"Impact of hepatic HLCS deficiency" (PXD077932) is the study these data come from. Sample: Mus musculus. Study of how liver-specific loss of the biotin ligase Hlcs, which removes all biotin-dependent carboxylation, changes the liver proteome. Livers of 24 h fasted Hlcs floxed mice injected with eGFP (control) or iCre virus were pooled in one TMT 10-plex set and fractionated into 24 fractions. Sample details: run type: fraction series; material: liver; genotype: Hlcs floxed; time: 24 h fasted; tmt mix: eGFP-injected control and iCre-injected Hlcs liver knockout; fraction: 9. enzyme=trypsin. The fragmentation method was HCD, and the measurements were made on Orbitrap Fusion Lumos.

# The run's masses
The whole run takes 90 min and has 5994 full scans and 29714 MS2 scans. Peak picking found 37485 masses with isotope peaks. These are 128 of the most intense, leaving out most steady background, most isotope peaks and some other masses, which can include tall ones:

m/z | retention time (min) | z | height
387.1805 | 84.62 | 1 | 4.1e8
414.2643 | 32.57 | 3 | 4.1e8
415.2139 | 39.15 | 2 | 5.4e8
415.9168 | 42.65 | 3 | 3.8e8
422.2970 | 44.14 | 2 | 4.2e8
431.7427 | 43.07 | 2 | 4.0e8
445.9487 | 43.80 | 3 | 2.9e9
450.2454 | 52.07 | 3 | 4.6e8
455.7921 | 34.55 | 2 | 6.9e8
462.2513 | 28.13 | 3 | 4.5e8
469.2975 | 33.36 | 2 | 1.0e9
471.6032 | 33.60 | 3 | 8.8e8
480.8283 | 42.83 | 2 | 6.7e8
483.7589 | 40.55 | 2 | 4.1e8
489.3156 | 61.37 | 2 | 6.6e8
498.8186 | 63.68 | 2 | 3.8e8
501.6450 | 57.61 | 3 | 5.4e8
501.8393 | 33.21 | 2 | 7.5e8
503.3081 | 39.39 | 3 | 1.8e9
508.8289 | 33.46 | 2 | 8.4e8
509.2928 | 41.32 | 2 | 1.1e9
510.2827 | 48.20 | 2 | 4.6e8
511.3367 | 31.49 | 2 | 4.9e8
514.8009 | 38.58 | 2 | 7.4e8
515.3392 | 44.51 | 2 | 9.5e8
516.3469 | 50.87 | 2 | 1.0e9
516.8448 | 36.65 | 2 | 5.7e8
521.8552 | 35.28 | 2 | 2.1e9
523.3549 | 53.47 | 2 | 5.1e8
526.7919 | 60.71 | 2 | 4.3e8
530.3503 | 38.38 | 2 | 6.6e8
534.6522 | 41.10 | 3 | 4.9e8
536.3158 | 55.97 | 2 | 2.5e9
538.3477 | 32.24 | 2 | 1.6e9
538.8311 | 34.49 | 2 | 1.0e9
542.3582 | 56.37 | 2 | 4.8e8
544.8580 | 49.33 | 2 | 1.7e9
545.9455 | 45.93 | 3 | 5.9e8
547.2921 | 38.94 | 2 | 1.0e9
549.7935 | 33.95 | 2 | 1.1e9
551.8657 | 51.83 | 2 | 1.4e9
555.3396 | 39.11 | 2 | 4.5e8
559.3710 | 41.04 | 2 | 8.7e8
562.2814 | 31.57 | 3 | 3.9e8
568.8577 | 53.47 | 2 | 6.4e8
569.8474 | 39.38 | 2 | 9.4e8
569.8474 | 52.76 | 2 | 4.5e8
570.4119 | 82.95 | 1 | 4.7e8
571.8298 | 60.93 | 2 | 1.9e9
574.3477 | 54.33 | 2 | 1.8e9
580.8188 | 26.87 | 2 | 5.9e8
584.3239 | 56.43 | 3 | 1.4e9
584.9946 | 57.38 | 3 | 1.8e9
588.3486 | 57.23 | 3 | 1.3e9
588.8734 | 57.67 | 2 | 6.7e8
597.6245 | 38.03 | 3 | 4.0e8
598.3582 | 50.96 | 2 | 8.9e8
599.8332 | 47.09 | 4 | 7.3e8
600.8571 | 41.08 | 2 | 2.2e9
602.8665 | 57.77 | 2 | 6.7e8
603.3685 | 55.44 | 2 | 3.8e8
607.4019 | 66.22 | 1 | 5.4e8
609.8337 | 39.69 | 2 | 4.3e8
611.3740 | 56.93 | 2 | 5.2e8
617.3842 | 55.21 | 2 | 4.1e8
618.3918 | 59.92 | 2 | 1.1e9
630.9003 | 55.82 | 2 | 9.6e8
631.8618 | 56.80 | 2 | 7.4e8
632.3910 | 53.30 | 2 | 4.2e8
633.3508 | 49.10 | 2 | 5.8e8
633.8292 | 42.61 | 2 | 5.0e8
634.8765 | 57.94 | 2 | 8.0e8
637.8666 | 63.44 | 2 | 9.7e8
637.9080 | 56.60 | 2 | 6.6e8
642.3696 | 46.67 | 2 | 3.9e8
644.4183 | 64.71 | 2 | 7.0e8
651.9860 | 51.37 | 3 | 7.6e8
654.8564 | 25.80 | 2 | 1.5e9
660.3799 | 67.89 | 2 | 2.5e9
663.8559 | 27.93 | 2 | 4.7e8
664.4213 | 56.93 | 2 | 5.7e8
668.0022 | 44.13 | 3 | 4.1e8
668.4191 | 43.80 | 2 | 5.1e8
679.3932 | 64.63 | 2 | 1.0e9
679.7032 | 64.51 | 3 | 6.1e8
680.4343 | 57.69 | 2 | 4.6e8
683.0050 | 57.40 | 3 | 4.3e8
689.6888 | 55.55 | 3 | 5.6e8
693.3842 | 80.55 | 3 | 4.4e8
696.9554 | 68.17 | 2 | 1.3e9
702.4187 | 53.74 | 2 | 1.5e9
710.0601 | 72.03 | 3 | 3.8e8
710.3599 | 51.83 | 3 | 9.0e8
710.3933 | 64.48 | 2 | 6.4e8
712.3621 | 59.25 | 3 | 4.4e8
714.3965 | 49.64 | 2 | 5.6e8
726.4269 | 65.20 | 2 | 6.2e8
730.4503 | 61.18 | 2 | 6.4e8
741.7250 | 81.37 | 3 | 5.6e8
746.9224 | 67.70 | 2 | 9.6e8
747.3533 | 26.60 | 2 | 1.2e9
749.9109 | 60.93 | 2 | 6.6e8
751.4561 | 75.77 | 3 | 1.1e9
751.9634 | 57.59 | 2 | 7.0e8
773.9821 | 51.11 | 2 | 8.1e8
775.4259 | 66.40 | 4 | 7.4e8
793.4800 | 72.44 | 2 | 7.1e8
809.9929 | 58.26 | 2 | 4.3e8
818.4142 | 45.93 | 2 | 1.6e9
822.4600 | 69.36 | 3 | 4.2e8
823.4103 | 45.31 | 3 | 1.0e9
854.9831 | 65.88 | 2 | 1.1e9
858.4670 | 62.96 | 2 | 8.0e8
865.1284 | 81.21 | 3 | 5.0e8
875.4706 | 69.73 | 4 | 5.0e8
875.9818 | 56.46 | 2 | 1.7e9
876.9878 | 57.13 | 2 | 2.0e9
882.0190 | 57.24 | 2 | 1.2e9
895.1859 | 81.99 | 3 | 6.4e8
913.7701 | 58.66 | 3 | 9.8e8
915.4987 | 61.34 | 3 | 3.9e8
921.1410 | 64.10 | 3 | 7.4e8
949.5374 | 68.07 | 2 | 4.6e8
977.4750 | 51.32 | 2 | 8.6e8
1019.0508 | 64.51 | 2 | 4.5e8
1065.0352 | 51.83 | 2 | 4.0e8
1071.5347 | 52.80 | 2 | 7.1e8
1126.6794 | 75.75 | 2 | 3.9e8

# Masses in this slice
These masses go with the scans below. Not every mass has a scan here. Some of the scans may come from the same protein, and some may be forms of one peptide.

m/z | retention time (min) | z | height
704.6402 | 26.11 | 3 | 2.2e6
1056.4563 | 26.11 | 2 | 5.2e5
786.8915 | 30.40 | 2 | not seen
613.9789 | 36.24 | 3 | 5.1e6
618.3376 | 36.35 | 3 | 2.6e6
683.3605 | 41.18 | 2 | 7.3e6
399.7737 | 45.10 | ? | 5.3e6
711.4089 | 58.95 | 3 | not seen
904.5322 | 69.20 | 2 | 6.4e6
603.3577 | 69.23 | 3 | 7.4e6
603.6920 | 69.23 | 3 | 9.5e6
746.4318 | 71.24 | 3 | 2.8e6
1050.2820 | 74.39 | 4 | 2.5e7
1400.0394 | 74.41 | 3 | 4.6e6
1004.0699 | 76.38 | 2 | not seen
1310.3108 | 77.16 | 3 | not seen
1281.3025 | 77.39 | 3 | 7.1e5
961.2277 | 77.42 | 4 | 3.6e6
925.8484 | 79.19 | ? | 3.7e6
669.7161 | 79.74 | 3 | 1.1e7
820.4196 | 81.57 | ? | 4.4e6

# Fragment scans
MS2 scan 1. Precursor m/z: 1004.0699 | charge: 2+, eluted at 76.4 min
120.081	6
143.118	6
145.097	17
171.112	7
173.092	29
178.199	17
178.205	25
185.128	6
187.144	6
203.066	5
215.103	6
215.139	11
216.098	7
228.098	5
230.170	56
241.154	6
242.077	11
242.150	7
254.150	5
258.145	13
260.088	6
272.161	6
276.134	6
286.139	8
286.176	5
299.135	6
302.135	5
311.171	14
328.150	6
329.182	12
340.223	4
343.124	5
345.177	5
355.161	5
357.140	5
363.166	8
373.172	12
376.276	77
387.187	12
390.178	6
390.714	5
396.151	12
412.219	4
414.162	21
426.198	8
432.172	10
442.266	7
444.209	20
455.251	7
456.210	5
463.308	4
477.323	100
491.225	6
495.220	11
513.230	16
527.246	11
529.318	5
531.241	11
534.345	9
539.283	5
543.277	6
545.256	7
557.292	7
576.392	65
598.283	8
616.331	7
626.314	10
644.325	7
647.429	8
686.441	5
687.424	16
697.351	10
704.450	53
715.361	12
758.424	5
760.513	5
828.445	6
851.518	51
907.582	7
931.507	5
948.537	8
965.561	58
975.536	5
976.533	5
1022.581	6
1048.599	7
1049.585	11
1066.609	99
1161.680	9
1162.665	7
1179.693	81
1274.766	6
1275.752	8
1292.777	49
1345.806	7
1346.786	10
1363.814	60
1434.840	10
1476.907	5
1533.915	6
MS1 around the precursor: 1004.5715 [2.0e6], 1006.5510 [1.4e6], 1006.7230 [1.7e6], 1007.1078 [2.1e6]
Rank 1: TAVDSGIALLTNFQVTK(tmt) 99%
Source protein: Carbamoyl-phosphate synthase [ammonia], mitochondrial (Cps1, Q8C196)
Peak assignments: 376.276 (y1); 477.323 (y2); 576.392 (y3); 704.450 (y4); 851.518 (y5); 965.561 (y6); 1066.609 (y7); 1179.693 (y8); 1292.777 (y9); 1363.814 (y10); 1476.907 (y11); 1533.915 (y12); 173.092 (b2); 272.161 (b3); 387.187 (b4); 531.241 (b6); 644.325 (b7); 715.361 (b8); 828.445 (b9); 686.441 (y4-H2O); 687.424 (y4-NH3); 948.537 (y6-NH3); 1048.599 (y7-H2O); 1049.585 (y7-NH3); 1161.680 (y8-H2O); 1162.665 (y8-NH3); 1274.766 (y9-H2O); 1275.752 (y9-NH3); 1345.806 (y10-H2O); 1346.786 (y10-NH3); 254.150 (b3-H2O); 456.210 (b5-H2O); 513.230 (b6-H2O); 626.314 (b7-H2O); 697.351 (b8-H2O); 145.097 (a2); 616.331 (a7); 143.118 (internal AV-CO); 171.112 (internal AV); 185.128 (internal IA); 187.144 (internal LT-CO); 203.066 (internal DS); 215.103 (internal VD); 215.139 (internal LT); 216.098 (internal TN); 242.077 (internal DSG-H2O); 242.150 (internal GIA); 258.145 (internal SGI); 260.088 (internal DSG); 276.134 (internal FQ); 286.139 (internal AVD); 302.135 (internal VDS); 311.171 (internal LTN-H2O); 329.182 (internal LTN); 363.166 (internal TNF); 373.172 (internal AVDS); 390.178 (internal NFQ); 442.266 (internal LLTN); 491.225 (internal TNFQ); 120.081 (imm. F); 230.170 (tag ion)

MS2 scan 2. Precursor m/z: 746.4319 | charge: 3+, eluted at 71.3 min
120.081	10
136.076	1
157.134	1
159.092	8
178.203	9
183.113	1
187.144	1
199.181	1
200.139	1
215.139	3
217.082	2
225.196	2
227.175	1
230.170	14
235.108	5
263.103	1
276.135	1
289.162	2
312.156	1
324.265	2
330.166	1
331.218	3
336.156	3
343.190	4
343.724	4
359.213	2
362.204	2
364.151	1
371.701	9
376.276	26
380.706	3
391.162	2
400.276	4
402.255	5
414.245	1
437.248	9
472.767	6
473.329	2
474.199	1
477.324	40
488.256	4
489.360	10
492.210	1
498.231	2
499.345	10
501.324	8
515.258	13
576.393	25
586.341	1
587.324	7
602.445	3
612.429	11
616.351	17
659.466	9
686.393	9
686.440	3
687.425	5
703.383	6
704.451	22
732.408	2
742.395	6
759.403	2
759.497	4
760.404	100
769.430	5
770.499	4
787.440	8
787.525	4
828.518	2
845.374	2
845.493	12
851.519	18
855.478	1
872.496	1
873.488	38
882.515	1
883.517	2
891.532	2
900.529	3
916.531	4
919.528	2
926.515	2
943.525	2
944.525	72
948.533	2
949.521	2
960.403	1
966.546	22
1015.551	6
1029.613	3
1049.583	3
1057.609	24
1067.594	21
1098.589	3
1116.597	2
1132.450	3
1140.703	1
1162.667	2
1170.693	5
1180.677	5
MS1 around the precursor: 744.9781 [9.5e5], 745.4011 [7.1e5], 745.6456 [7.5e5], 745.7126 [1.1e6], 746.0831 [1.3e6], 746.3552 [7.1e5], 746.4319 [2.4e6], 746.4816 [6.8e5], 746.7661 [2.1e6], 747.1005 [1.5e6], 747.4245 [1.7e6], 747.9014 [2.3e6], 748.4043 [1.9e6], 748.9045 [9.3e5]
Against scan 1, the neutral mass is about 230.15 Da heavier. The peaks in common include that scan's y1, y2, y3, y4 and y5.
Rank 1: (tmt)-TAVDSGIALLTN(deam)FQVTK(tmt) 99%
Source protein: Carbamoyl-phosphate synthase [ammonia], mitochondrial (Cps1, Q8C196)
Peak assignments: 376.276 (y1); 477.324 (y2); 576.393 (y3); 704.451 (y4); 851.519 (y5); 966.546 (y6); 1067.594 (y7); 1180.677 (y8); 331.218 (b1); 402.255 (b2); 501.324 (b3); 616.351 (b4); 703.383 (b5); 760.404 (b6); 873.488 (b7); 944.525 (b8); 1057.609 (b9); 1170.693 (b10); 686.440 (y4-H2O); 687.425 (y4-NH3); 343.724 (y4-H2O 2+); 948.533 (y6-H2O); 949.521 (y6-NH3); 1049.583 (y7-H2O); 1162.667 (y8-H2O); 742.395 (b6-H2O); 855.478 (b7-H2O); 926.515 (b8-H2O); 473.329 (a3); 732.408 (a6); 845.493 (a7); 916.531 (a8); 1029.613 (a9); 187.144 (internal LT-CO); 199.181 (internal LL-CO); 215.139 (internal LT); 217.082 (internal TN(deam)); 227.175 (internal LL); 235.108 (internal N(deam)F-CO); 263.103 (internal N(deam)F); 276.135 (internal FQ); 312.156 (internal LTN(deam)-H2O); 330.166 (internal LTN(deam)); 364.151 (internal TN(deam)F); 391.162 (internal N(deam)FQ); 492.210 (internal TN(deam)FQ); 120.081 (imm. F); 230.170 (tag ion)

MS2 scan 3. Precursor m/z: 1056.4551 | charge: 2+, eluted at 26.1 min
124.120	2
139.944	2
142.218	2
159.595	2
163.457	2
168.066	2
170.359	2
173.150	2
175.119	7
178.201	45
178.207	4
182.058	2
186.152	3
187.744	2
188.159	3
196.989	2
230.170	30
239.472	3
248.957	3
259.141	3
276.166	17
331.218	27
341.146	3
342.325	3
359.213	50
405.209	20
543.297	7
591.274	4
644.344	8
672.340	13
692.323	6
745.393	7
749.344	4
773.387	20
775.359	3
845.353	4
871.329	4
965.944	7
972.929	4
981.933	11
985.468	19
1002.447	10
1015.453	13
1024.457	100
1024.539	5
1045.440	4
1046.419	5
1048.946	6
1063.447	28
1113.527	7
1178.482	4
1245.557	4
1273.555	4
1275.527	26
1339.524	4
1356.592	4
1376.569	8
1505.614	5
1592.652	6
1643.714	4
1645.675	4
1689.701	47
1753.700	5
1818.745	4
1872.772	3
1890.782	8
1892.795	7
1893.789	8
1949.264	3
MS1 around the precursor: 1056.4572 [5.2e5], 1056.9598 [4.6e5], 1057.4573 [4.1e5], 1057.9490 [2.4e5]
Rank 1: (tmt)-EPSETPDQC(cam)M(ox)TADETR 99%
Source protein: CD44 antigen (Cd44, P15379)
Peak assignments: 175.119 (y1); 276.166 (y2); 405.209 (y3); 591.274 (y5); 692.323 (y6); 1339.524 (y11); 1753.700 (y15); 359.213 (b1); 543.297 (b3); 672.340 (b4); 773.387 (b5); 985.468 (b7); 1113.527 (b8); 1273.555 (b9); 259.141 (y2-NH3); 775.359 (y7-CH4SO); 1063.447 (y9-CH4SO); 1178.482 (y10-CH4SO); 1275.527 (y11-CH4SO); 1376.569 (y12-CH4SO); 1505.614 (y13-CH4SO); 1592.652 (y14-CH4SO); 1356.592 (b10-CH4SO); 1643.714 (b13-CH4SO); 1689.701 (b13-H2O); 1818.745 (b14-H2O); 331.218 (a1); 644.344 (a4); 745.393 (a5); 1245.557 (a9); 1024.457 (prec-CH4SO 2+); 341.146 (internal PDQ); 230.170 (tag ion)

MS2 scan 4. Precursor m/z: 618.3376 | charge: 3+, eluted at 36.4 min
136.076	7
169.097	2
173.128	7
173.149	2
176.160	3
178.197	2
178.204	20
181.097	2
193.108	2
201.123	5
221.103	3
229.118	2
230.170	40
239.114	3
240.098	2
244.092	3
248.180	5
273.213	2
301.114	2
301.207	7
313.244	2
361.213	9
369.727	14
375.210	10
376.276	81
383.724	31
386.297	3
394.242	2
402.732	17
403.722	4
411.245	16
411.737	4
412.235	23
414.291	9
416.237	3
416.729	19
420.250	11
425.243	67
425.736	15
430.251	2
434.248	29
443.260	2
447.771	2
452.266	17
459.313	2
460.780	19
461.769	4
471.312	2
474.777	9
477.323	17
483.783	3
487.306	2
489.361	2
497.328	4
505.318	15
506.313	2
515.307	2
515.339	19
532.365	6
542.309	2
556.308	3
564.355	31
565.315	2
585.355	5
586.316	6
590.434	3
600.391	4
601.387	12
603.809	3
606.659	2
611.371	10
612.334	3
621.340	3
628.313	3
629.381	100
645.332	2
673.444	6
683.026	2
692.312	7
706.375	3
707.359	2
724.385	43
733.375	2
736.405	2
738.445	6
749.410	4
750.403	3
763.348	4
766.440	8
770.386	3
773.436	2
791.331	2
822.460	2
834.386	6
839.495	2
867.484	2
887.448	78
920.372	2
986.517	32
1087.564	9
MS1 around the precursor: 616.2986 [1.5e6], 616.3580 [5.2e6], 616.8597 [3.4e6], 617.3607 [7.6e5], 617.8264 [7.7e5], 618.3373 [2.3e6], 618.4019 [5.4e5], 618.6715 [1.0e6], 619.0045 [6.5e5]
Rank 1: (tmt)-ALTNHTVYC(cam)STK(tmt) 99%
Source protein: L-xylulose reductase (Dcxr, Q91X52)
Peak assignments: 376.276 (y1); 477.323 (y2); 564.355 (y3); 724.385 (y4); 887.448 (y5); 986.517 (y6); 1087.564 (y7); 301.207 (b1); 414.291 (b2); 515.339 (b3); 629.381 (b4); 766.440 (b5); 383.724 (b5 2+); 867.484 (b6); 434.248 (b6 2+); 483.783 (b7 2+); 565.315 (b8 2+); 645.332 (b9 2+); 459.313 (y2-H2O); 706.375 (y4-H2O); 707.359 (y4-NH3); 603.809 (y8-H2O 2+); 497.328 (b3-H2O); 611.371 (b4-H2O); 749.410 (b5-NH3); 375.210 (b5-NH3 2+); 425.243 (b6-H2O 2+); 425.736 (b6-NH3 2+); 474.777 (b7-H2O 2+); 556.308 (b8-H2O 2+); 273.213 (a1); 386.297 (a2); 601.387 (a4); 738.445 (a5); 839.495 (a6); 612.334 (prec-H2O 3+); 173.128 (internal TV-CO); 201.123 (internal TV); 221.103 (internal HT-H2O); 239.114 (internal HT); 136.076 (imm. Y); 230.170 (tag ion)

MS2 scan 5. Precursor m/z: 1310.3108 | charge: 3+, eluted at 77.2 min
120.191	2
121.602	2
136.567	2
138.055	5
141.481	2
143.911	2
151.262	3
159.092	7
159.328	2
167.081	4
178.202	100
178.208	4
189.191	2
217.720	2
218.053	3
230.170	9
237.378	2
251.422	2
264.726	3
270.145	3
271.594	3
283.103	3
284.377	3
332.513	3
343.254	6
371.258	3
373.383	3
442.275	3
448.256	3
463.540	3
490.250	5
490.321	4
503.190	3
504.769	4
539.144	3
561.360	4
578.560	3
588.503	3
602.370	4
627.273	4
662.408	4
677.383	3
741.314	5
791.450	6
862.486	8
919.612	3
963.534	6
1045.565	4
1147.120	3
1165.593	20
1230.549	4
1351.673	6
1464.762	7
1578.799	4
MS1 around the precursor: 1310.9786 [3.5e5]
Rank 1: (tmt)-LFATEATSDWLNANNVPATPVAWPSQEGQNPSLSS 90%
Source protein: Carbamoyl-phosphate synthase [ammonia], mitochondrial (Cps1, Q8C196)
Peak assignments: 490.250 (y5); 1230.549 (y12); 343.254 (b1); 490.321 (b2); 561.360 (b3); 662.408 (b4); 791.450 (b5); 862.486 (b6); 963.534 (b7); 1165.593 (b9); 1351.673 (b10); 1464.762 (b11); 1578.799 (b12); 270.145 (internal PAT); 627.273 (internal PSQEGQ); 159.092 (imm. W); 230.170 (tag ion)

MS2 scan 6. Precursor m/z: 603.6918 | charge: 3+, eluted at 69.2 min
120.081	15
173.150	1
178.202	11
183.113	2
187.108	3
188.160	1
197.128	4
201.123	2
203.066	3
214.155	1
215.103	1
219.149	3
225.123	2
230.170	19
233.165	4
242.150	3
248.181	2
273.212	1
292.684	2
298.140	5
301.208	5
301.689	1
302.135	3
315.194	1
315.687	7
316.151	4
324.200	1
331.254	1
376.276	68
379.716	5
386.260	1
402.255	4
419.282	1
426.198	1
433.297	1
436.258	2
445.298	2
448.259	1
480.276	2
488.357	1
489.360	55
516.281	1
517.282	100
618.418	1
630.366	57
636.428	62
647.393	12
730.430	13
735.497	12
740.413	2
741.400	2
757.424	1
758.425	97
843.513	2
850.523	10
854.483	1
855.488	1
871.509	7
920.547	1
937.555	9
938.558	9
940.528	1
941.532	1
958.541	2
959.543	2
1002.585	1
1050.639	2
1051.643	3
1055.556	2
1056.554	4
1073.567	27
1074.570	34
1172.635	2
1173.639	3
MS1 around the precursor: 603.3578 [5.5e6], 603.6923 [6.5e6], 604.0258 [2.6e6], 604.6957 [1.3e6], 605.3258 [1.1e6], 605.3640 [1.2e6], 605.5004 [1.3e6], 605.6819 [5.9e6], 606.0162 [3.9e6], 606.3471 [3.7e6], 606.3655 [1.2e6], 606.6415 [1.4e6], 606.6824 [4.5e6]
Rank 1: (tmt)-ATDLQLSDVFLK(tmt) as its M+1 isotope 99%
Source protein: Complement component C6 (C6, E9Q6D8)
Peak assignments: 376.276 (y1); 489.360 (y2); 636.428 (y3); 735.497 (y4); 850.523 (y5); 937.555 (y6); 1050.639 (y7); 301.208 (b1); 402.255 (b2); 517.282 (b3); 630.366 (b4); 758.425 (b5); 871.509 (b6); 958.541 (b7); 1073.567 (b8); 1172.635 (b9); 618.418 (y3-H2O); 740.413 (b5-H2O); 741.400 (b5-NH3); 854.483 (b6-NH3); 940.528 (b7-H2O); 1055.556 (b8-H2O); 273.212 (a1); 730.430 (a5); 843.513 (a6); 183.113 (internal LS-H2O); 187.108 (internal DV-CO); 201.123 (internal LS); 203.066 (internal SD); 214.155 (internal LQ-CO); 215.103 (internal DV); 242.150 (internal LQ); 298.140 (internal LSD-H2O); 302.135 (internal SDV); 316.151 (internal LSD); 120.081 (imm. F); 230.170 (tag ion); 855.488 (b6-NH3 13C); 938.558 (y6 13C); 941.532 (b7-H2O 13C); 959.543 (b7 13C); 1051.643 (y7 13C); 1056.554 (b8-H2O 13C); 1074.570 (b8 13C); 1173.639 (b9 13C)

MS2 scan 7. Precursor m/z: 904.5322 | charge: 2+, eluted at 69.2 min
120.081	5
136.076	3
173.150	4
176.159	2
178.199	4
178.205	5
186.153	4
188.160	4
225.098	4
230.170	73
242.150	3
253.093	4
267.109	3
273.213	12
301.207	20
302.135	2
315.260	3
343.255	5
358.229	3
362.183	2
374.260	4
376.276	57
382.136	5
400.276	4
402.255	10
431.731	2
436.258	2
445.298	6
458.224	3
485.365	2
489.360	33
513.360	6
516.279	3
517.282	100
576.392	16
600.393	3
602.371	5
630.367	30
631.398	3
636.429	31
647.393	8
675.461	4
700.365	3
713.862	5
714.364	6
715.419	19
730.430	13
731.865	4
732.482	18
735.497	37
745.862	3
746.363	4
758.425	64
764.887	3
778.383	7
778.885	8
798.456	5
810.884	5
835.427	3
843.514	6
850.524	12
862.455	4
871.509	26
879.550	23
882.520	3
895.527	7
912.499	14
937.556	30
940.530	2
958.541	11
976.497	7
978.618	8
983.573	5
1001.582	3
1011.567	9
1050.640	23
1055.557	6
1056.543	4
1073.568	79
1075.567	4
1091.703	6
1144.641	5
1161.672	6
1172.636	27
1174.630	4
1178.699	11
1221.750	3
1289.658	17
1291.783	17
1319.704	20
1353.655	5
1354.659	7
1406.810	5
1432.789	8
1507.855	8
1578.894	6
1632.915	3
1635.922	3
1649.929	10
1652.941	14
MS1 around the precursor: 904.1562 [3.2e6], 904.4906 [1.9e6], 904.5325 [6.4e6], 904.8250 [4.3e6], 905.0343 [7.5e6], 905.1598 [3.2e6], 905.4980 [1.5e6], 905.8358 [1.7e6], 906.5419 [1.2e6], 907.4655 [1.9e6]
Rank 1: (tmt)-ATDLQLSDVFLK(tmt) 99%
Source protein: Complement component C6 (C6, E9Q6D8)
Peak assignments: 376.276 (y1); 489.360 (y2); 636.429 (y3); 735.497 (y4); 850.524 (y5); 937.556 (y6); 1050.640 (y7); 1178.699 (y8); 1291.783 (y9); 1406.810 (y10); 1507.855 (y11); 301.207 (b1); 402.255 (b2); 517.282 (b3); 630.367 (b4); 758.425 (b5); 871.509 (b6); 958.541 (b7); 1073.568 (b8); 1172.636 (b9); 1319.704 (b10); 1432.789 (b11); 1161.672 (y8-NH3); 940.530 (b7-H2O); 1055.557 (b8-H2O); 1056.543 (b8-NH3); 273.213 (a1); 374.260 (a2); 602.371 (a4); 730.430 (a5); 843.514 (a6); 1144.641 (a9); 895.527 (prec-H2O 2+); 242.150 (internal LQ); 302.135 (internal SDV); 458.224 (internal TDLQ); 120.081 (imm. F); 230.170 (tag ion)

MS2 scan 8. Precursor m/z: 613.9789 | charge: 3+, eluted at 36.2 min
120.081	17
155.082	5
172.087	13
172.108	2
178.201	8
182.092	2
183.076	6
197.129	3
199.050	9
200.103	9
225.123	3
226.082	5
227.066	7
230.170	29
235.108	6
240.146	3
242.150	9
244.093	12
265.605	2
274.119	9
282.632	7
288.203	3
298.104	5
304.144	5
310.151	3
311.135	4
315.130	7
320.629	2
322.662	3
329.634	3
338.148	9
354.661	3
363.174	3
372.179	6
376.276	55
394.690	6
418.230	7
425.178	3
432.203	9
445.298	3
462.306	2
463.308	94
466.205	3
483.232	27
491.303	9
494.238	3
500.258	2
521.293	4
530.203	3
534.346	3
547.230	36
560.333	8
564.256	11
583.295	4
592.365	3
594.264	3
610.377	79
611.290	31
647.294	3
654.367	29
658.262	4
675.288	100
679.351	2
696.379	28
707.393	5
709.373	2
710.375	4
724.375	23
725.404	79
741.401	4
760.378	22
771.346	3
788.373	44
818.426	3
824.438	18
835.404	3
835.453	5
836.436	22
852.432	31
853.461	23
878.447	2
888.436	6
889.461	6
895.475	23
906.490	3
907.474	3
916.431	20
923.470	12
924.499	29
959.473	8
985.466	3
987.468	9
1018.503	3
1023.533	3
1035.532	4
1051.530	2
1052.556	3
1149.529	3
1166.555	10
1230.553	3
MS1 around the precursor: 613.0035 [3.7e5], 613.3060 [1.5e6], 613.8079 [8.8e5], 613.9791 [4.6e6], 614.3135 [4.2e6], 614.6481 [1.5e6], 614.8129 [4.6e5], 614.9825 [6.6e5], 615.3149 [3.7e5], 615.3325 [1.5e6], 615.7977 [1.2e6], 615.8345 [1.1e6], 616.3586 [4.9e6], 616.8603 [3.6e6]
Rank 1: RM(ox)QDQLQAQDFSK(tmt) 99%
Source protein: EH domain-containing protein 3 (Ehd3, Q9QXY6)
Peak assignments: 376.276 (y1); 463.308 (y2); 610.377 (y3); 725.404 (y4); 853.461 (y5); 924.499 (y6); 1052.556 (y7); 304.144 (b2); 432.203 (b3); 547.230 (b4); 274.119 (b4 2+); 675.288 (b5); 338.148 (b5 2+); 788.373 (b6); 394.690 (b6 2+); 916.431 (b7); 987.468 (b8); 494.238 (b8 2+); 1230.553 (b10); 445.298 (y2-H2O); 592.365 (y3-H2O); 707.393 (y4-H2O); 835.453 (y5-H2O); 836.436 (y5-NH3); 418.230 (y5-H2O 2+); 906.490 (y6-H2O); 907.474 (y6-NH3); 1035.532 (y7-NH3); 760.378 (y11-NH3 2+); 240.146 (b2-CH4SO); 483.232 (b4-CH4SO); 530.203 (b4-NH3); 265.605 (b4-NH3 2+); 611.290 (b5-CH4SO); 658.262 (b5-NH3); 329.634 (b5-NH3 2+); 724.375 (b6-CH4SO); 771.346 (b6-NH3); 852.432 (b7-CH4SO); 923.470 (b8-CH4SO); 1051.530 (b9-CH4SO); 1166.555 (b10-CH4SO); 647.294 (a5); 888.436 (a7); 959.473 (a8); 172.108 (internal QA-CO); 200.103 (internal QA); 235.108 (internal FS); 242.150 (internal QL); 244.093 (internal QD); 315.130 (internal AQD); 120.081 (imm. F); 230.170 (tag ion)

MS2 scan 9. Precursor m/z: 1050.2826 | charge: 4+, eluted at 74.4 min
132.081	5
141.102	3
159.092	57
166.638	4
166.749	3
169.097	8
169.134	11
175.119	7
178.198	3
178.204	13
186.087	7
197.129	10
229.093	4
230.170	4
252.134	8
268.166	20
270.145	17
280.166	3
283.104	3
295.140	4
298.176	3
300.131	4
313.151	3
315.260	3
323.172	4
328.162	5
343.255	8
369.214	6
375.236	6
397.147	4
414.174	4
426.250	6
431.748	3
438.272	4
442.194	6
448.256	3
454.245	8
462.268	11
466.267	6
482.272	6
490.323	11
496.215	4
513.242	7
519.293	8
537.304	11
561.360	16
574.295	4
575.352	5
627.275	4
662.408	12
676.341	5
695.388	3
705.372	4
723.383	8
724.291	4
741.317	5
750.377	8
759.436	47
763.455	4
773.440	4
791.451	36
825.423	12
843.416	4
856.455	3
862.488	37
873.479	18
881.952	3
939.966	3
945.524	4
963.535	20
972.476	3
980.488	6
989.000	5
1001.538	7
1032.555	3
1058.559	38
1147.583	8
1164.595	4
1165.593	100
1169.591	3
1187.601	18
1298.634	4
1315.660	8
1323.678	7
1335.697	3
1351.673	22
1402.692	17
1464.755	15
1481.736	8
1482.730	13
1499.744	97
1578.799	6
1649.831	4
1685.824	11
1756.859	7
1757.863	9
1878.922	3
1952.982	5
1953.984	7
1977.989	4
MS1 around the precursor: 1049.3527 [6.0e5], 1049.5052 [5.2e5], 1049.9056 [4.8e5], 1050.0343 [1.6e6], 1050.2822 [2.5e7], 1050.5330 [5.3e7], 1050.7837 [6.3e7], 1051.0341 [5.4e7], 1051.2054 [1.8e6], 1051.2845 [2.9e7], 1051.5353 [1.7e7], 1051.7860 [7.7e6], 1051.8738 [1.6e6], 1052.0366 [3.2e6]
Compared with scan 5, the neutral mass is about 269.19 Da heavier. The peaks in common include that scan's b4, b5, b6, b7, b9, b10, b11 and b12. Shifted by that mass: scan 5's y5 to 759.436 (y7 here), y12 to 1499.744 (y14 here).
Rank 1: (tmt)-LFATEATSDWLNANNVPATPVAWPSQEGQNPSLSSIR 99%
Source protein: Carbamoyl-phosphate synthase [ammonia], mitochondrial (Cps1, Q8C196)
Peak assignments: 175.119 (y1); 375.236 (y3); 462.268 (y4); 575.352 (y5); 759.436 (y7); 873.479 (y8); 1001.538 (y9); 1058.559 (y10); 1187.601 (y11); 1315.660 (y12); 1402.692 (y13); 1499.744 (y14); 750.377 (y14 2+); 1685.824 (y15); 843.416 (y15 2+); 1756.859 (y16); 1952.982 (y18); 343.255 (b1); 490.323 (b2); 561.360 (b3); 662.408 (b4); 791.451 (b5); 862.488 (b6); 963.535 (b7); 1165.593 (b9); 1351.673 (b10); 1464.755 (b11); 1578.799 (b12); 1649.831 (b13); 856.455 (y8-NH3); 1169.591 (y11-H2O); 1298.634 (y12-NH3); 1481.736 (y14-H2O); 1482.730 (y14-NH3); 773.440 (b5-H2O); 945.524 (b7-H2O); 1032.555 (b8-H2O); 1147.583 (b9-H2O); 315.260 (a1); 763.455 (a5); 1323.678 (a10); 141.102 (internal PA-CO); 169.097 (internal PA); 169.134 (internal VP-CO); 186.087 (internal NA); 197.129 (internal VP); 229.093 (internal NN); 252.134 (internal PAT-H2O); 268.166 (internal VPA); 270.145 (internal PAT); 280.166 (internal TPV-H2O); 295.140 (internal PSQ-H2O); 298.176 (internal TPV); 300.131 (internal NAN); 313.151 (internal PSQ); 328.162 (internal NNV); 369.214 (internal VPAT); 414.174 (internal NANN); 442.194 (internal PSQE); 454.245 (internal PVAW); 466.267 (internal PATPV); 537.304 (internal PATPVA); 627.275 (internal PSQEGQ); 159.092 (imm. W); 230.170 (tag ion); 1757.863 (y16 13C); 1953.984 (y18 13C)

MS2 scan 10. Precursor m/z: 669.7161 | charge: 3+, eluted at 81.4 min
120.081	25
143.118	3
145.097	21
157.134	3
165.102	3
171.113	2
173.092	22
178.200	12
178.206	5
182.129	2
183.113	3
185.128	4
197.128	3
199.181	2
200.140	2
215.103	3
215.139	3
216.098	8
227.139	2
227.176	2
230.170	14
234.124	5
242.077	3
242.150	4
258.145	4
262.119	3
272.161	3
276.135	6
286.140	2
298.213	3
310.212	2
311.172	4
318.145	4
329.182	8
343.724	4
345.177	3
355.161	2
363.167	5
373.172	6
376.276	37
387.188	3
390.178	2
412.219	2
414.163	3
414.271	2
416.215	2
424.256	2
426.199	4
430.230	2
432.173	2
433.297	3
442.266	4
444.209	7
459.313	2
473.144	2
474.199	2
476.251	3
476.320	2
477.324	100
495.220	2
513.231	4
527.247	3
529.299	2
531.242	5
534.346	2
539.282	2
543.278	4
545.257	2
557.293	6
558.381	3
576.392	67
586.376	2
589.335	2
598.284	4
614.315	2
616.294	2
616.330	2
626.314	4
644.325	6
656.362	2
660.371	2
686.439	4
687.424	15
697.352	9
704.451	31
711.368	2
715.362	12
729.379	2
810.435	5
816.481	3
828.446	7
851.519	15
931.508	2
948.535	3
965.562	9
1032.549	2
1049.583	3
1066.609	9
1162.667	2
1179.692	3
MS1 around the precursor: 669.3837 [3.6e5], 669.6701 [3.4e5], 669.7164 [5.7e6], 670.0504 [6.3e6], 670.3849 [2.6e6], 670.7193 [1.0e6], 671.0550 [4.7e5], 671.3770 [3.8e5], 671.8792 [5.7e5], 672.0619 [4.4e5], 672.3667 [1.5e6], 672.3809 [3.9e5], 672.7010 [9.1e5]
The same neutral mass as scan 1, in a different charge state, but 5 min later. Recurring here: that scan's y1, y2, y3, y4, y5, y6, y7 and y8.
Rank 1: TAVDSGIALLTNFQVTK(tmt) 95%
Source protein: Carbamoyl-phosphate synthase [ammonia], mitochondrial (Cps1, Q8C196)
Peak assignments: 376.276 (y1); 477.324 (y2); 576.392 (y3); 704.451 (y4); 851.519 (y5); 965.562 (y6); 1066.609 (y7); 1179.692 (y8); 173.092 (b2); 272.161 (b3); 387.188 (b4); 531.242 (b6); 644.325 (b7); 715.362 (b8); 828.446 (b9); 459.313 (y2-H2O); 558.381 (y3-H2O); 686.439 (y4-H2O); 687.424 (y4-NH3); 343.724 (y4-H2O 2+); 948.535 (y6-NH3); 1049.583 (y7-NH3); 1162.667 (y8-NH3); 513.231 (b6-H2O); 626.314 (b7-H2O); 697.352 (b8-H2O); 810.435 (b9-H2O); 145.097 (a2); 616.330 (a7); 143.118 (internal AV-CO); 157.134 (internal IA-CO); 171.113 (internal AV); 185.128 (internal IA); 197.128 (internal LT-H2O); 199.181 (internal LL-CO); 215.103 (internal VD); 215.139 (internal LT); 216.098 (internal TN); 227.176 (internal LL); 234.124 (internal NF-CO); 242.150 (internal GIA); 258.145 (internal SGI); 262.119 (internal NF); 276.135 (internal FQ); 286.140 (internal AVD); 298.213 (internal IAL); 311.172 (internal LTN-H2O); 329.182 (internal LTN); 363.167 (internal TNF); 373.172 (internal AVDS); 390.178 (internal NFQ); 442.266 (internal LLTN); 476.251 (internal LTNF); 120.081 (imm. F); 230.170 (tag ion)

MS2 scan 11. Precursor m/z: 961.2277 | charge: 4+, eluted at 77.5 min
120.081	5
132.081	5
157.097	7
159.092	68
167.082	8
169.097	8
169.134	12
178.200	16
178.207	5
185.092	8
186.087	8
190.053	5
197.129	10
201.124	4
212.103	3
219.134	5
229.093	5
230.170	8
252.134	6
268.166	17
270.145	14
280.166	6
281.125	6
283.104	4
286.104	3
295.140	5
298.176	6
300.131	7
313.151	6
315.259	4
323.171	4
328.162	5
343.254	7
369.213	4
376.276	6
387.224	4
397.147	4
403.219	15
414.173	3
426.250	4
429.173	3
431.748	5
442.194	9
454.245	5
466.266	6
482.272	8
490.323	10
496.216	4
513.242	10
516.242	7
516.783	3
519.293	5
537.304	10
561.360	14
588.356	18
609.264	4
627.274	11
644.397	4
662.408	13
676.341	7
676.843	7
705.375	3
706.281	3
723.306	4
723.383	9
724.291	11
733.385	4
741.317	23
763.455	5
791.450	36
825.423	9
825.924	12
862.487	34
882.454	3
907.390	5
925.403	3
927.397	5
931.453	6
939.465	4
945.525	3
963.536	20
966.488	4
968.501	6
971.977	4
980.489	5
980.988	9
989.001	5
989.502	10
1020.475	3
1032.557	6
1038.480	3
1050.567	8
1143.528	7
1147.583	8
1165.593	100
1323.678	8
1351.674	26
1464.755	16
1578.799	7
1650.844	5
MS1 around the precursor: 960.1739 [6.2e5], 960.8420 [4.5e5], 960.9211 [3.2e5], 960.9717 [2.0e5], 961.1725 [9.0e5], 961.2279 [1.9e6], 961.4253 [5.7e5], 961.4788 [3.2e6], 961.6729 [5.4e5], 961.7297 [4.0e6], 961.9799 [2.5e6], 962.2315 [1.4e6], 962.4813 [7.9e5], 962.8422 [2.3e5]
Relative to scan 5, the neutral mass is about 87.03 Da lighter. The peaks in common include scan 5's b4, b5, b6, b7, b9, b10, b11 and b12. Shifted by that mass: scan 5's y5 to 403.219 (y4 here), y12 to 1143.528 (y11 here).
Rank 1: (tmt)-LFATEATSDWLNANNVPATPVAWPSQEGQNPSLS 90%
Source protein: Carbamoyl-phosphate synthase [ammonia], mitochondrial (Cps1, Q8C196)
Peak assignments: 219.134 (y2); 403.219 (y4); 1143.528 (y11); 343.254 (b1); 490.323 (b2); 561.360 (b3); 662.408 (b4); 791.450 (b5); 862.487 (b6); 963.536 (b7); 1050.567 (b8); 1165.593 (b9); 1351.674 (b10); 1464.755 (b11); 1578.799 (b12); 201.124 (y2-H2O); 644.397 (b4-H2O); 945.525 (b7-H2O); 1032.557 (b8-H2O); 1147.583 (b9-H2O); 315.259 (a1); 763.455 (a5); 1323.678 (a10); 157.097 (internal PS-CO); 167.082 (internal PS-H2O); 169.097 (internal PA); 169.134 (internal VP-CO); 185.092 (internal PS); 186.087 (internal NA); 197.129 (internal VP); 212.103 (internal NP); 229.093 (internal NN); 252.134 (internal PAT-H2O); 268.166 (internal VPA); 270.145 (internal PAT); 280.166 (internal TPV-H2O); 295.140 (internal PSQ-H2O); 298.176 (internal TPV); 300.131 (internal NAN); 313.151 (internal PSQ); 328.162 (internal NNV); 369.213 (internal VPAT); 414.173 (internal NANN); 429.173 (internal EGQN); 442.194 (internal PSQE); 454.245 (internal PVAW); 466.266 (internal PATPV); 537.304 (internal PATPVA); 627.274 (internal PSQEGQ); 120.081 (imm. F); 159.092 (imm. W); 230.170 (tag ion)

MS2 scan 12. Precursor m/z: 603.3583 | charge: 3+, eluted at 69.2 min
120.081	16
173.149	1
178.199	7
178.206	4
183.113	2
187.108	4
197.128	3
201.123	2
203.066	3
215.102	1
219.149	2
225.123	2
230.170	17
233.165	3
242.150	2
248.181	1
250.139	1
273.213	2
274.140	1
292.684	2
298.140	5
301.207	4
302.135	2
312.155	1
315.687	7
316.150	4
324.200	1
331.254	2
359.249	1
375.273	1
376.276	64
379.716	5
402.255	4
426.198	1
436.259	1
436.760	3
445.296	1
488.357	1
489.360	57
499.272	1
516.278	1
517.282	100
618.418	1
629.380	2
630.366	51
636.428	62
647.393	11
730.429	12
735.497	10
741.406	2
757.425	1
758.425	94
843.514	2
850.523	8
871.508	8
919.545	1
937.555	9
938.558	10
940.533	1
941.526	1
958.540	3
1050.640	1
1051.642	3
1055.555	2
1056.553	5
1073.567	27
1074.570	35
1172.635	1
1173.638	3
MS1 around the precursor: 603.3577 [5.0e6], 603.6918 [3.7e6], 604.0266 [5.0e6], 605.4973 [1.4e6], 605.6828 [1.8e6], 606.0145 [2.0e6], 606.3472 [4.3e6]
Same neutral mass as scan 7, at another charge and at about the same time. Shared peaks include that scan's b9, y1, y2, y3, y4, y5, y6 and y7.
Rank 1: (tmt)-ATDLQLSDVFLK(tmt) 99%
Source protein: Complement component C6 (C6, E9Q6D8)
Peak assignments: 376.276 (y1); 489.360 (y2); 636.428 (y3); 735.497 (y4); 850.523 (y5); 937.555 (y6); 1050.640 (y7); 301.207 (b1); 402.255 (b2); 517.282 (b3); 630.366 (b4); 758.425 (b5); 871.508 (b6); 958.540 (b7); 1073.567 (b8); 1172.635 (b9); 359.249 (y1-NH3); 618.418 (y3-H2O); 919.545 (y6-H2O); 499.272 (b3-H2O); 940.533 (b7-H2O); 1055.555 (b8-H2O); 273.213 (a1); 730.429 (a5); 843.514 (a6); 183.113 (internal LS-H2O); 187.108 (internal DV-CO); 201.123 (internal LS); 203.066 (internal SD); 215.102 (internal DV); 242.150 (internal LQ); 298.140 (internal LSD-H2O); 302.135 (internal SDV); 316.150 (internal LSD); 120.081 (imm. F); 230.170 (tag ion); 938.558 (y6 13C); 1074.570 (b8 13C)

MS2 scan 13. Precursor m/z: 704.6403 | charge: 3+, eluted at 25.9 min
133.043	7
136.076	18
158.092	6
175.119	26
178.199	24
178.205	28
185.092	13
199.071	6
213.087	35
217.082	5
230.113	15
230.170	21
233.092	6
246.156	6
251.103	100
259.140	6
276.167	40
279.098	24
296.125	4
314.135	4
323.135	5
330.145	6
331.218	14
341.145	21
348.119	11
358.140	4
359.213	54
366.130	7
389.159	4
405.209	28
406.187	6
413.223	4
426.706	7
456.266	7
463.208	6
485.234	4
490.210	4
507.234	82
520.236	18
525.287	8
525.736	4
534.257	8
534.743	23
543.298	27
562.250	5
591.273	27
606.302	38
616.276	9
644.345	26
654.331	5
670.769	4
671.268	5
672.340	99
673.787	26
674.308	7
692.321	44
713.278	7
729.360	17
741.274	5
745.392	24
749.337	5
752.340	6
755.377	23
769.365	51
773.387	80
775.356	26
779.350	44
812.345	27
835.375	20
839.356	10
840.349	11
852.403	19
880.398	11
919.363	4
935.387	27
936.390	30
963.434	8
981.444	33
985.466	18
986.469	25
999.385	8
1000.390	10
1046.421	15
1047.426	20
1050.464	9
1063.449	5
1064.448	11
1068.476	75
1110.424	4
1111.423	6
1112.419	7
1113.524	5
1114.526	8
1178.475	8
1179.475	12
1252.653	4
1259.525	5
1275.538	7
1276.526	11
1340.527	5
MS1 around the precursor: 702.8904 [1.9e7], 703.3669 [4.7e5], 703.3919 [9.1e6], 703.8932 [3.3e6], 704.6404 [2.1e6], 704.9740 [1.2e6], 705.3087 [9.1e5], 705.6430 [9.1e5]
The same neutral mass as scan 3, at another charge and at about the same time. Shared peaks include scan 3's b5, b7, b8, y1, y2, y3, y5 and y6.
Rank 1: (tmt)-EPSETPDQC(cam)M(ox)TADETR 99%
Source protein: CD44 antigen (Cd44, P15379)
Peak assignments: 175.119 (y1); 276.167 (y2); 405.209 (y3); 520.236 (y4); 591.273 (y5); 692.321 (y6); 839.356 (y7); 999.385 (y8); 359.213 (b1); 456.266 (b2); 543.298 (b3); 672.340 (b4); 773.387 (b5); 985.466 (b7); 1113.524 (b8); 158.092 (y1-NH3); 259.140 (y2-NH3); 674.308 (y6-H2O); 775.356 (y7-CH4SO); 935.387 (y8-CH4SO); 1063.449 (y9-CH4SO); 1110.424 (y9-NH3); 1178.475 (y10-CH4SO); 525.287 (b3-H2O); 654.331 (b4-H2O); 755.377 (b5-H2O); 331.218 (a1); 644.345 (a4); 745.392 (a5); 296.125 (internal PSE-H2O); 314.135 (internal PSE); 341.145 (internal PDQ); 133.043 (imm. C(cam)); 230.170 (tag ion); 936.390 (y8-CH4SO 13C); 1000.390 (y8 13C)

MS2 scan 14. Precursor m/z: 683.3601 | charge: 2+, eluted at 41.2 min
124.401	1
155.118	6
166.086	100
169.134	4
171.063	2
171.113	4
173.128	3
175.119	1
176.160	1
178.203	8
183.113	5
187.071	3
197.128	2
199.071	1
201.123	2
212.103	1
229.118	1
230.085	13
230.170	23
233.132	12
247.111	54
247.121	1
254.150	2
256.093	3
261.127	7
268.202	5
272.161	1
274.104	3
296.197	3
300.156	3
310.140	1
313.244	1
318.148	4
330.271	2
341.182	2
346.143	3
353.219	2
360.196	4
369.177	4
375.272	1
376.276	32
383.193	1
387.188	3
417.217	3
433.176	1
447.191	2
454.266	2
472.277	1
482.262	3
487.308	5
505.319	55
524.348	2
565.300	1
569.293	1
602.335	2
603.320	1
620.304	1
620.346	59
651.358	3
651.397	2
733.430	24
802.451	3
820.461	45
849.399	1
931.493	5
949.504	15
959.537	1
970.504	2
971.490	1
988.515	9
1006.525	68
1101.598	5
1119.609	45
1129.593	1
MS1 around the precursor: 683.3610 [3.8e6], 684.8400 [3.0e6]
Rank 1: VM(ox)IGESIDEK(tmt) 99%
Source protein: Carbamoyl-phosphate synthase [ammonia], mitochondrial (Cps1, Q8C196)
Peak assignments: 376.276 (y1); 505.319 (y2); 620.346 (y3); 733.430 (y4); 820.461 (y5); 949.504 (y6); 1006.525 (y7); 1119.609 (y8); 247.111 (b2); 360.196 (b3); 417.217 (b4); 487.308 (y2-H2O); 602.335 (y3-H2O); 603.320 (y3-NH3); 802.451 (y5-H2O); 931.493 (y6-H2O); 988.515 (y7-H2O); 1101.598 (y8-H2O); 183.113 (b2-CH4SO); 296.197 (b3-CH4SO); 353.219 (b4-CH4SO); 482.262 (b5-CH4SO); 569.293 (b6-CH4SO); 651.358 (prec-CH4SO 2+); 171.113 (internal IG); 173.128 (internal SI-CO); 187.071 (internal GE); 201.123 (internal SI); 229.118 (internal ID); 233.132 (internal M(ox)I-CO); 256.093 (internal GES-H2O); 261.127 (internal M(ox)I); 274.104 (internal GES); 300.156 (internal IGE); 318.148 (internal M(ox)IG); 387.188 (internal IGES); 447.191 (internal M(ox)IGE); 230.170 (tag ion)

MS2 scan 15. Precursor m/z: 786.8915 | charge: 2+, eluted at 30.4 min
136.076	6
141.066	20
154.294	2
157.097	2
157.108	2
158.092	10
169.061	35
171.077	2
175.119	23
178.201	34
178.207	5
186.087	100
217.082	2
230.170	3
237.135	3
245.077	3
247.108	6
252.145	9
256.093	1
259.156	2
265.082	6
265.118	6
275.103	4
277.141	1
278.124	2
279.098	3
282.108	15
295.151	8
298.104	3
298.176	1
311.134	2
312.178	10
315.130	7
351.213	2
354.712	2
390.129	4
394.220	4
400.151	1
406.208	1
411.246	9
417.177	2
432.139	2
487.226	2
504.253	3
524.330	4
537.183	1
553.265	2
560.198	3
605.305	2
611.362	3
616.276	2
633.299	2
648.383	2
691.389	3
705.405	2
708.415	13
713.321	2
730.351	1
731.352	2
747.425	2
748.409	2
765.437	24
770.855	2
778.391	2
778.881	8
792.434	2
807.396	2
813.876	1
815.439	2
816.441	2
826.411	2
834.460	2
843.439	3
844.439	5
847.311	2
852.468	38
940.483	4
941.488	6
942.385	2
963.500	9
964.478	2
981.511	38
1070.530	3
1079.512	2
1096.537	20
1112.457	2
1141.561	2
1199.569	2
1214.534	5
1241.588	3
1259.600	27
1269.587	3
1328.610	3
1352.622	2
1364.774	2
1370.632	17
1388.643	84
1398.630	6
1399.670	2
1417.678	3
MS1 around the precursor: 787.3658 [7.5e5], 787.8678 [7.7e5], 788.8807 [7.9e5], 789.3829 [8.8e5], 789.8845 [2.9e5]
Rank 1: RFEAEPLPENTNR 65%
Source protein: Phosphatidylinositol 4-kinase type 2-alpha (Pi4k2a, Q2TBE6), if the peptide is right
Peak assignments: 175.119 (y1); 1269.587 (y11); 504.253 (b4); 633.299 (b5); 730.351 (b6); 843.439 (b7); 940.483 (b8); 157.108 (y1-H2O); 158.092 (y1-NH3); 1399.670 (y12-NH3); 487.226 (b4-NH3); 616.276 (b5-NH3); 713.321 (b6-NH3); 826.411 (b7-NH3); 605.305 (a5); 815.439 (a7); 778.391 (prec-NH3 2+); 816.441 (a7 13C)

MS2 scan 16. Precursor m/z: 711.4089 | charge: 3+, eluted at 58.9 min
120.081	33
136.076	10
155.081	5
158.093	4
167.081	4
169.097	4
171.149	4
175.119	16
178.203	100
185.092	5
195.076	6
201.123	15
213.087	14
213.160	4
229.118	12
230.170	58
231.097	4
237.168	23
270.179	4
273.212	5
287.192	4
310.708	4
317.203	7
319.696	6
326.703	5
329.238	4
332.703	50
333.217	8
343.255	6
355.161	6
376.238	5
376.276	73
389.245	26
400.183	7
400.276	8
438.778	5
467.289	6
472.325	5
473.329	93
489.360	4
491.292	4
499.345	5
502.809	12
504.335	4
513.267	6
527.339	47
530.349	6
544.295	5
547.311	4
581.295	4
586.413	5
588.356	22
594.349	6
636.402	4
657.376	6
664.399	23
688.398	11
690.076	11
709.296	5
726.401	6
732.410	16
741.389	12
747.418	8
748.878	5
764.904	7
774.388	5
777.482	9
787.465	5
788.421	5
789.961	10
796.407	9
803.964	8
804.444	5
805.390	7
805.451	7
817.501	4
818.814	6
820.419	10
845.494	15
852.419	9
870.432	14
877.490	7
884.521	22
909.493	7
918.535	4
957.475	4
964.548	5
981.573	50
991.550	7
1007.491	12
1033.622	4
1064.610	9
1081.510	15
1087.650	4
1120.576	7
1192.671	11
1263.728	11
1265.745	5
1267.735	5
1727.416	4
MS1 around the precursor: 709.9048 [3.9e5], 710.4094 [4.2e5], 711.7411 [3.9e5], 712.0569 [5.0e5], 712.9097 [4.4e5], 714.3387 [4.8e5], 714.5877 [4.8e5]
Rank 1: (tmt)-SPLHLVQM(ox)PPVIVETAR 99%
Source protein: Phosphatidylinositol 4-kinase type 2-alpha (Pi4k2a, Q2TBE6)
Peak assignments: 175.119 (y1); 688.398 (y6); 787.465 (y7); 884.521 (y8); 981.573 (y9); 491.292 (y9 2+); 317.203 (b1); 527.339 (b3); 664.399 (b4); 332.703 (b4 2+); 777.482 (b5); 389.245 (b5 2+); 438.778 (b6 2+); 502.809 (b7 2+); 158.093 (y1-NH3); 964.548 (y9-NH3); 1064.610 (y10-CH4SO); 1192.671 (y11-CH4SO); 726.401 (y13-NH3 2+); 1087.650 (b8-CH4SO); 499.345 (a3); 636.402 (a4); 690.076 (prec-CH4SO 3+); 230.170 (tag ion)

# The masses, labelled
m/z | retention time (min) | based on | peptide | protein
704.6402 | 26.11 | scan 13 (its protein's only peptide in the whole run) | (tmt)-EPSETPDQC(cam)M(ox)TADETR | Cd44 (rests on one peptide)
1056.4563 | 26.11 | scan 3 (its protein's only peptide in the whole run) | (tmt)-EPSETPDQC(cam)M(ox)TADETR | Cd44 (rests on one peptide)
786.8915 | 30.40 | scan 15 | RFEAEPLPENTNR (uncertain) | Pi4k2a, if the peptide is right
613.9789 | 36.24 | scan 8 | RM(ox)QDQLQAQDFSK(tmt) | Ehd3
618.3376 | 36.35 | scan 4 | (tmt)-ALTNHTVYC(cam)STK(tmt) | Dcxr
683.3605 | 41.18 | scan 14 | VM(ox)IGESIDEK(tmt) | Cps1
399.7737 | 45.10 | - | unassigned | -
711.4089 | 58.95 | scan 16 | (tmt)-SPLHLVQM(ox)PPVIVETAR | Pi4k2a
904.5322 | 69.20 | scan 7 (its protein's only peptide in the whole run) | (tmt)-ATDLQLSDVFLK(tmt) | C6 (rests on one peptide)
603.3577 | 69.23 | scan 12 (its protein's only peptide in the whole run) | (tmt)-ATDLQLSDVFLK(tmt) | C6 (rests on one peptide)
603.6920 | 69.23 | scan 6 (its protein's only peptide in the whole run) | (tmt)-ATDLQLSDVFLK(tmt) as its M+1 isotope | C6 (rests on one peptide)
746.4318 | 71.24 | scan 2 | (tmt)-TAVDSGIALLTN(deam)FQVTK(tmt) | Cps1
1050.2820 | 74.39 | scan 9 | (tmt)-LFATEATSDWLNANNVPATPVAWPSQEGQNPSLSSIR | Cps1
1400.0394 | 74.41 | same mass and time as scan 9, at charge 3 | (tmt)-LFATEATSDWLNANNVPATPVAWPSQEGQNPSLSSIR | Cps1
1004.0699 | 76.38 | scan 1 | TAVDSGIALLTNFQVTK(tmt) | Cps1
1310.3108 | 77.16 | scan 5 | (tmt)-LFATEATSDWLNANNVPATPVAWPSQEGQNPSLSS | Cps1
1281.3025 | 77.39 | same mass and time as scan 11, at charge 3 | (tmt)-LFATEATSDWLNANNVPATPVAWPSQEGQNPSLS | Cps1
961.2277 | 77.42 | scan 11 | (tmt)-LFATEATSDWLNANNVPATPVAWPSQEGQNPSLS | Cps1
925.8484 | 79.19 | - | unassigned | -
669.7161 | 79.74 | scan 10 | TAVDSGIALLTNFQVTK(tmt) | Cps1
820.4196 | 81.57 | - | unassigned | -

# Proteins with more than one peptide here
- Scans 1, 2, 5, 9, 10, 11 and 14: 5 peptides of Carbamoyl-phosphate synthase [ammonia], mitochondrial (Cps1, Q8C196). These scans cover residues 1282-1291, 1388-1424 and 1455-1471 of its 1500 residues.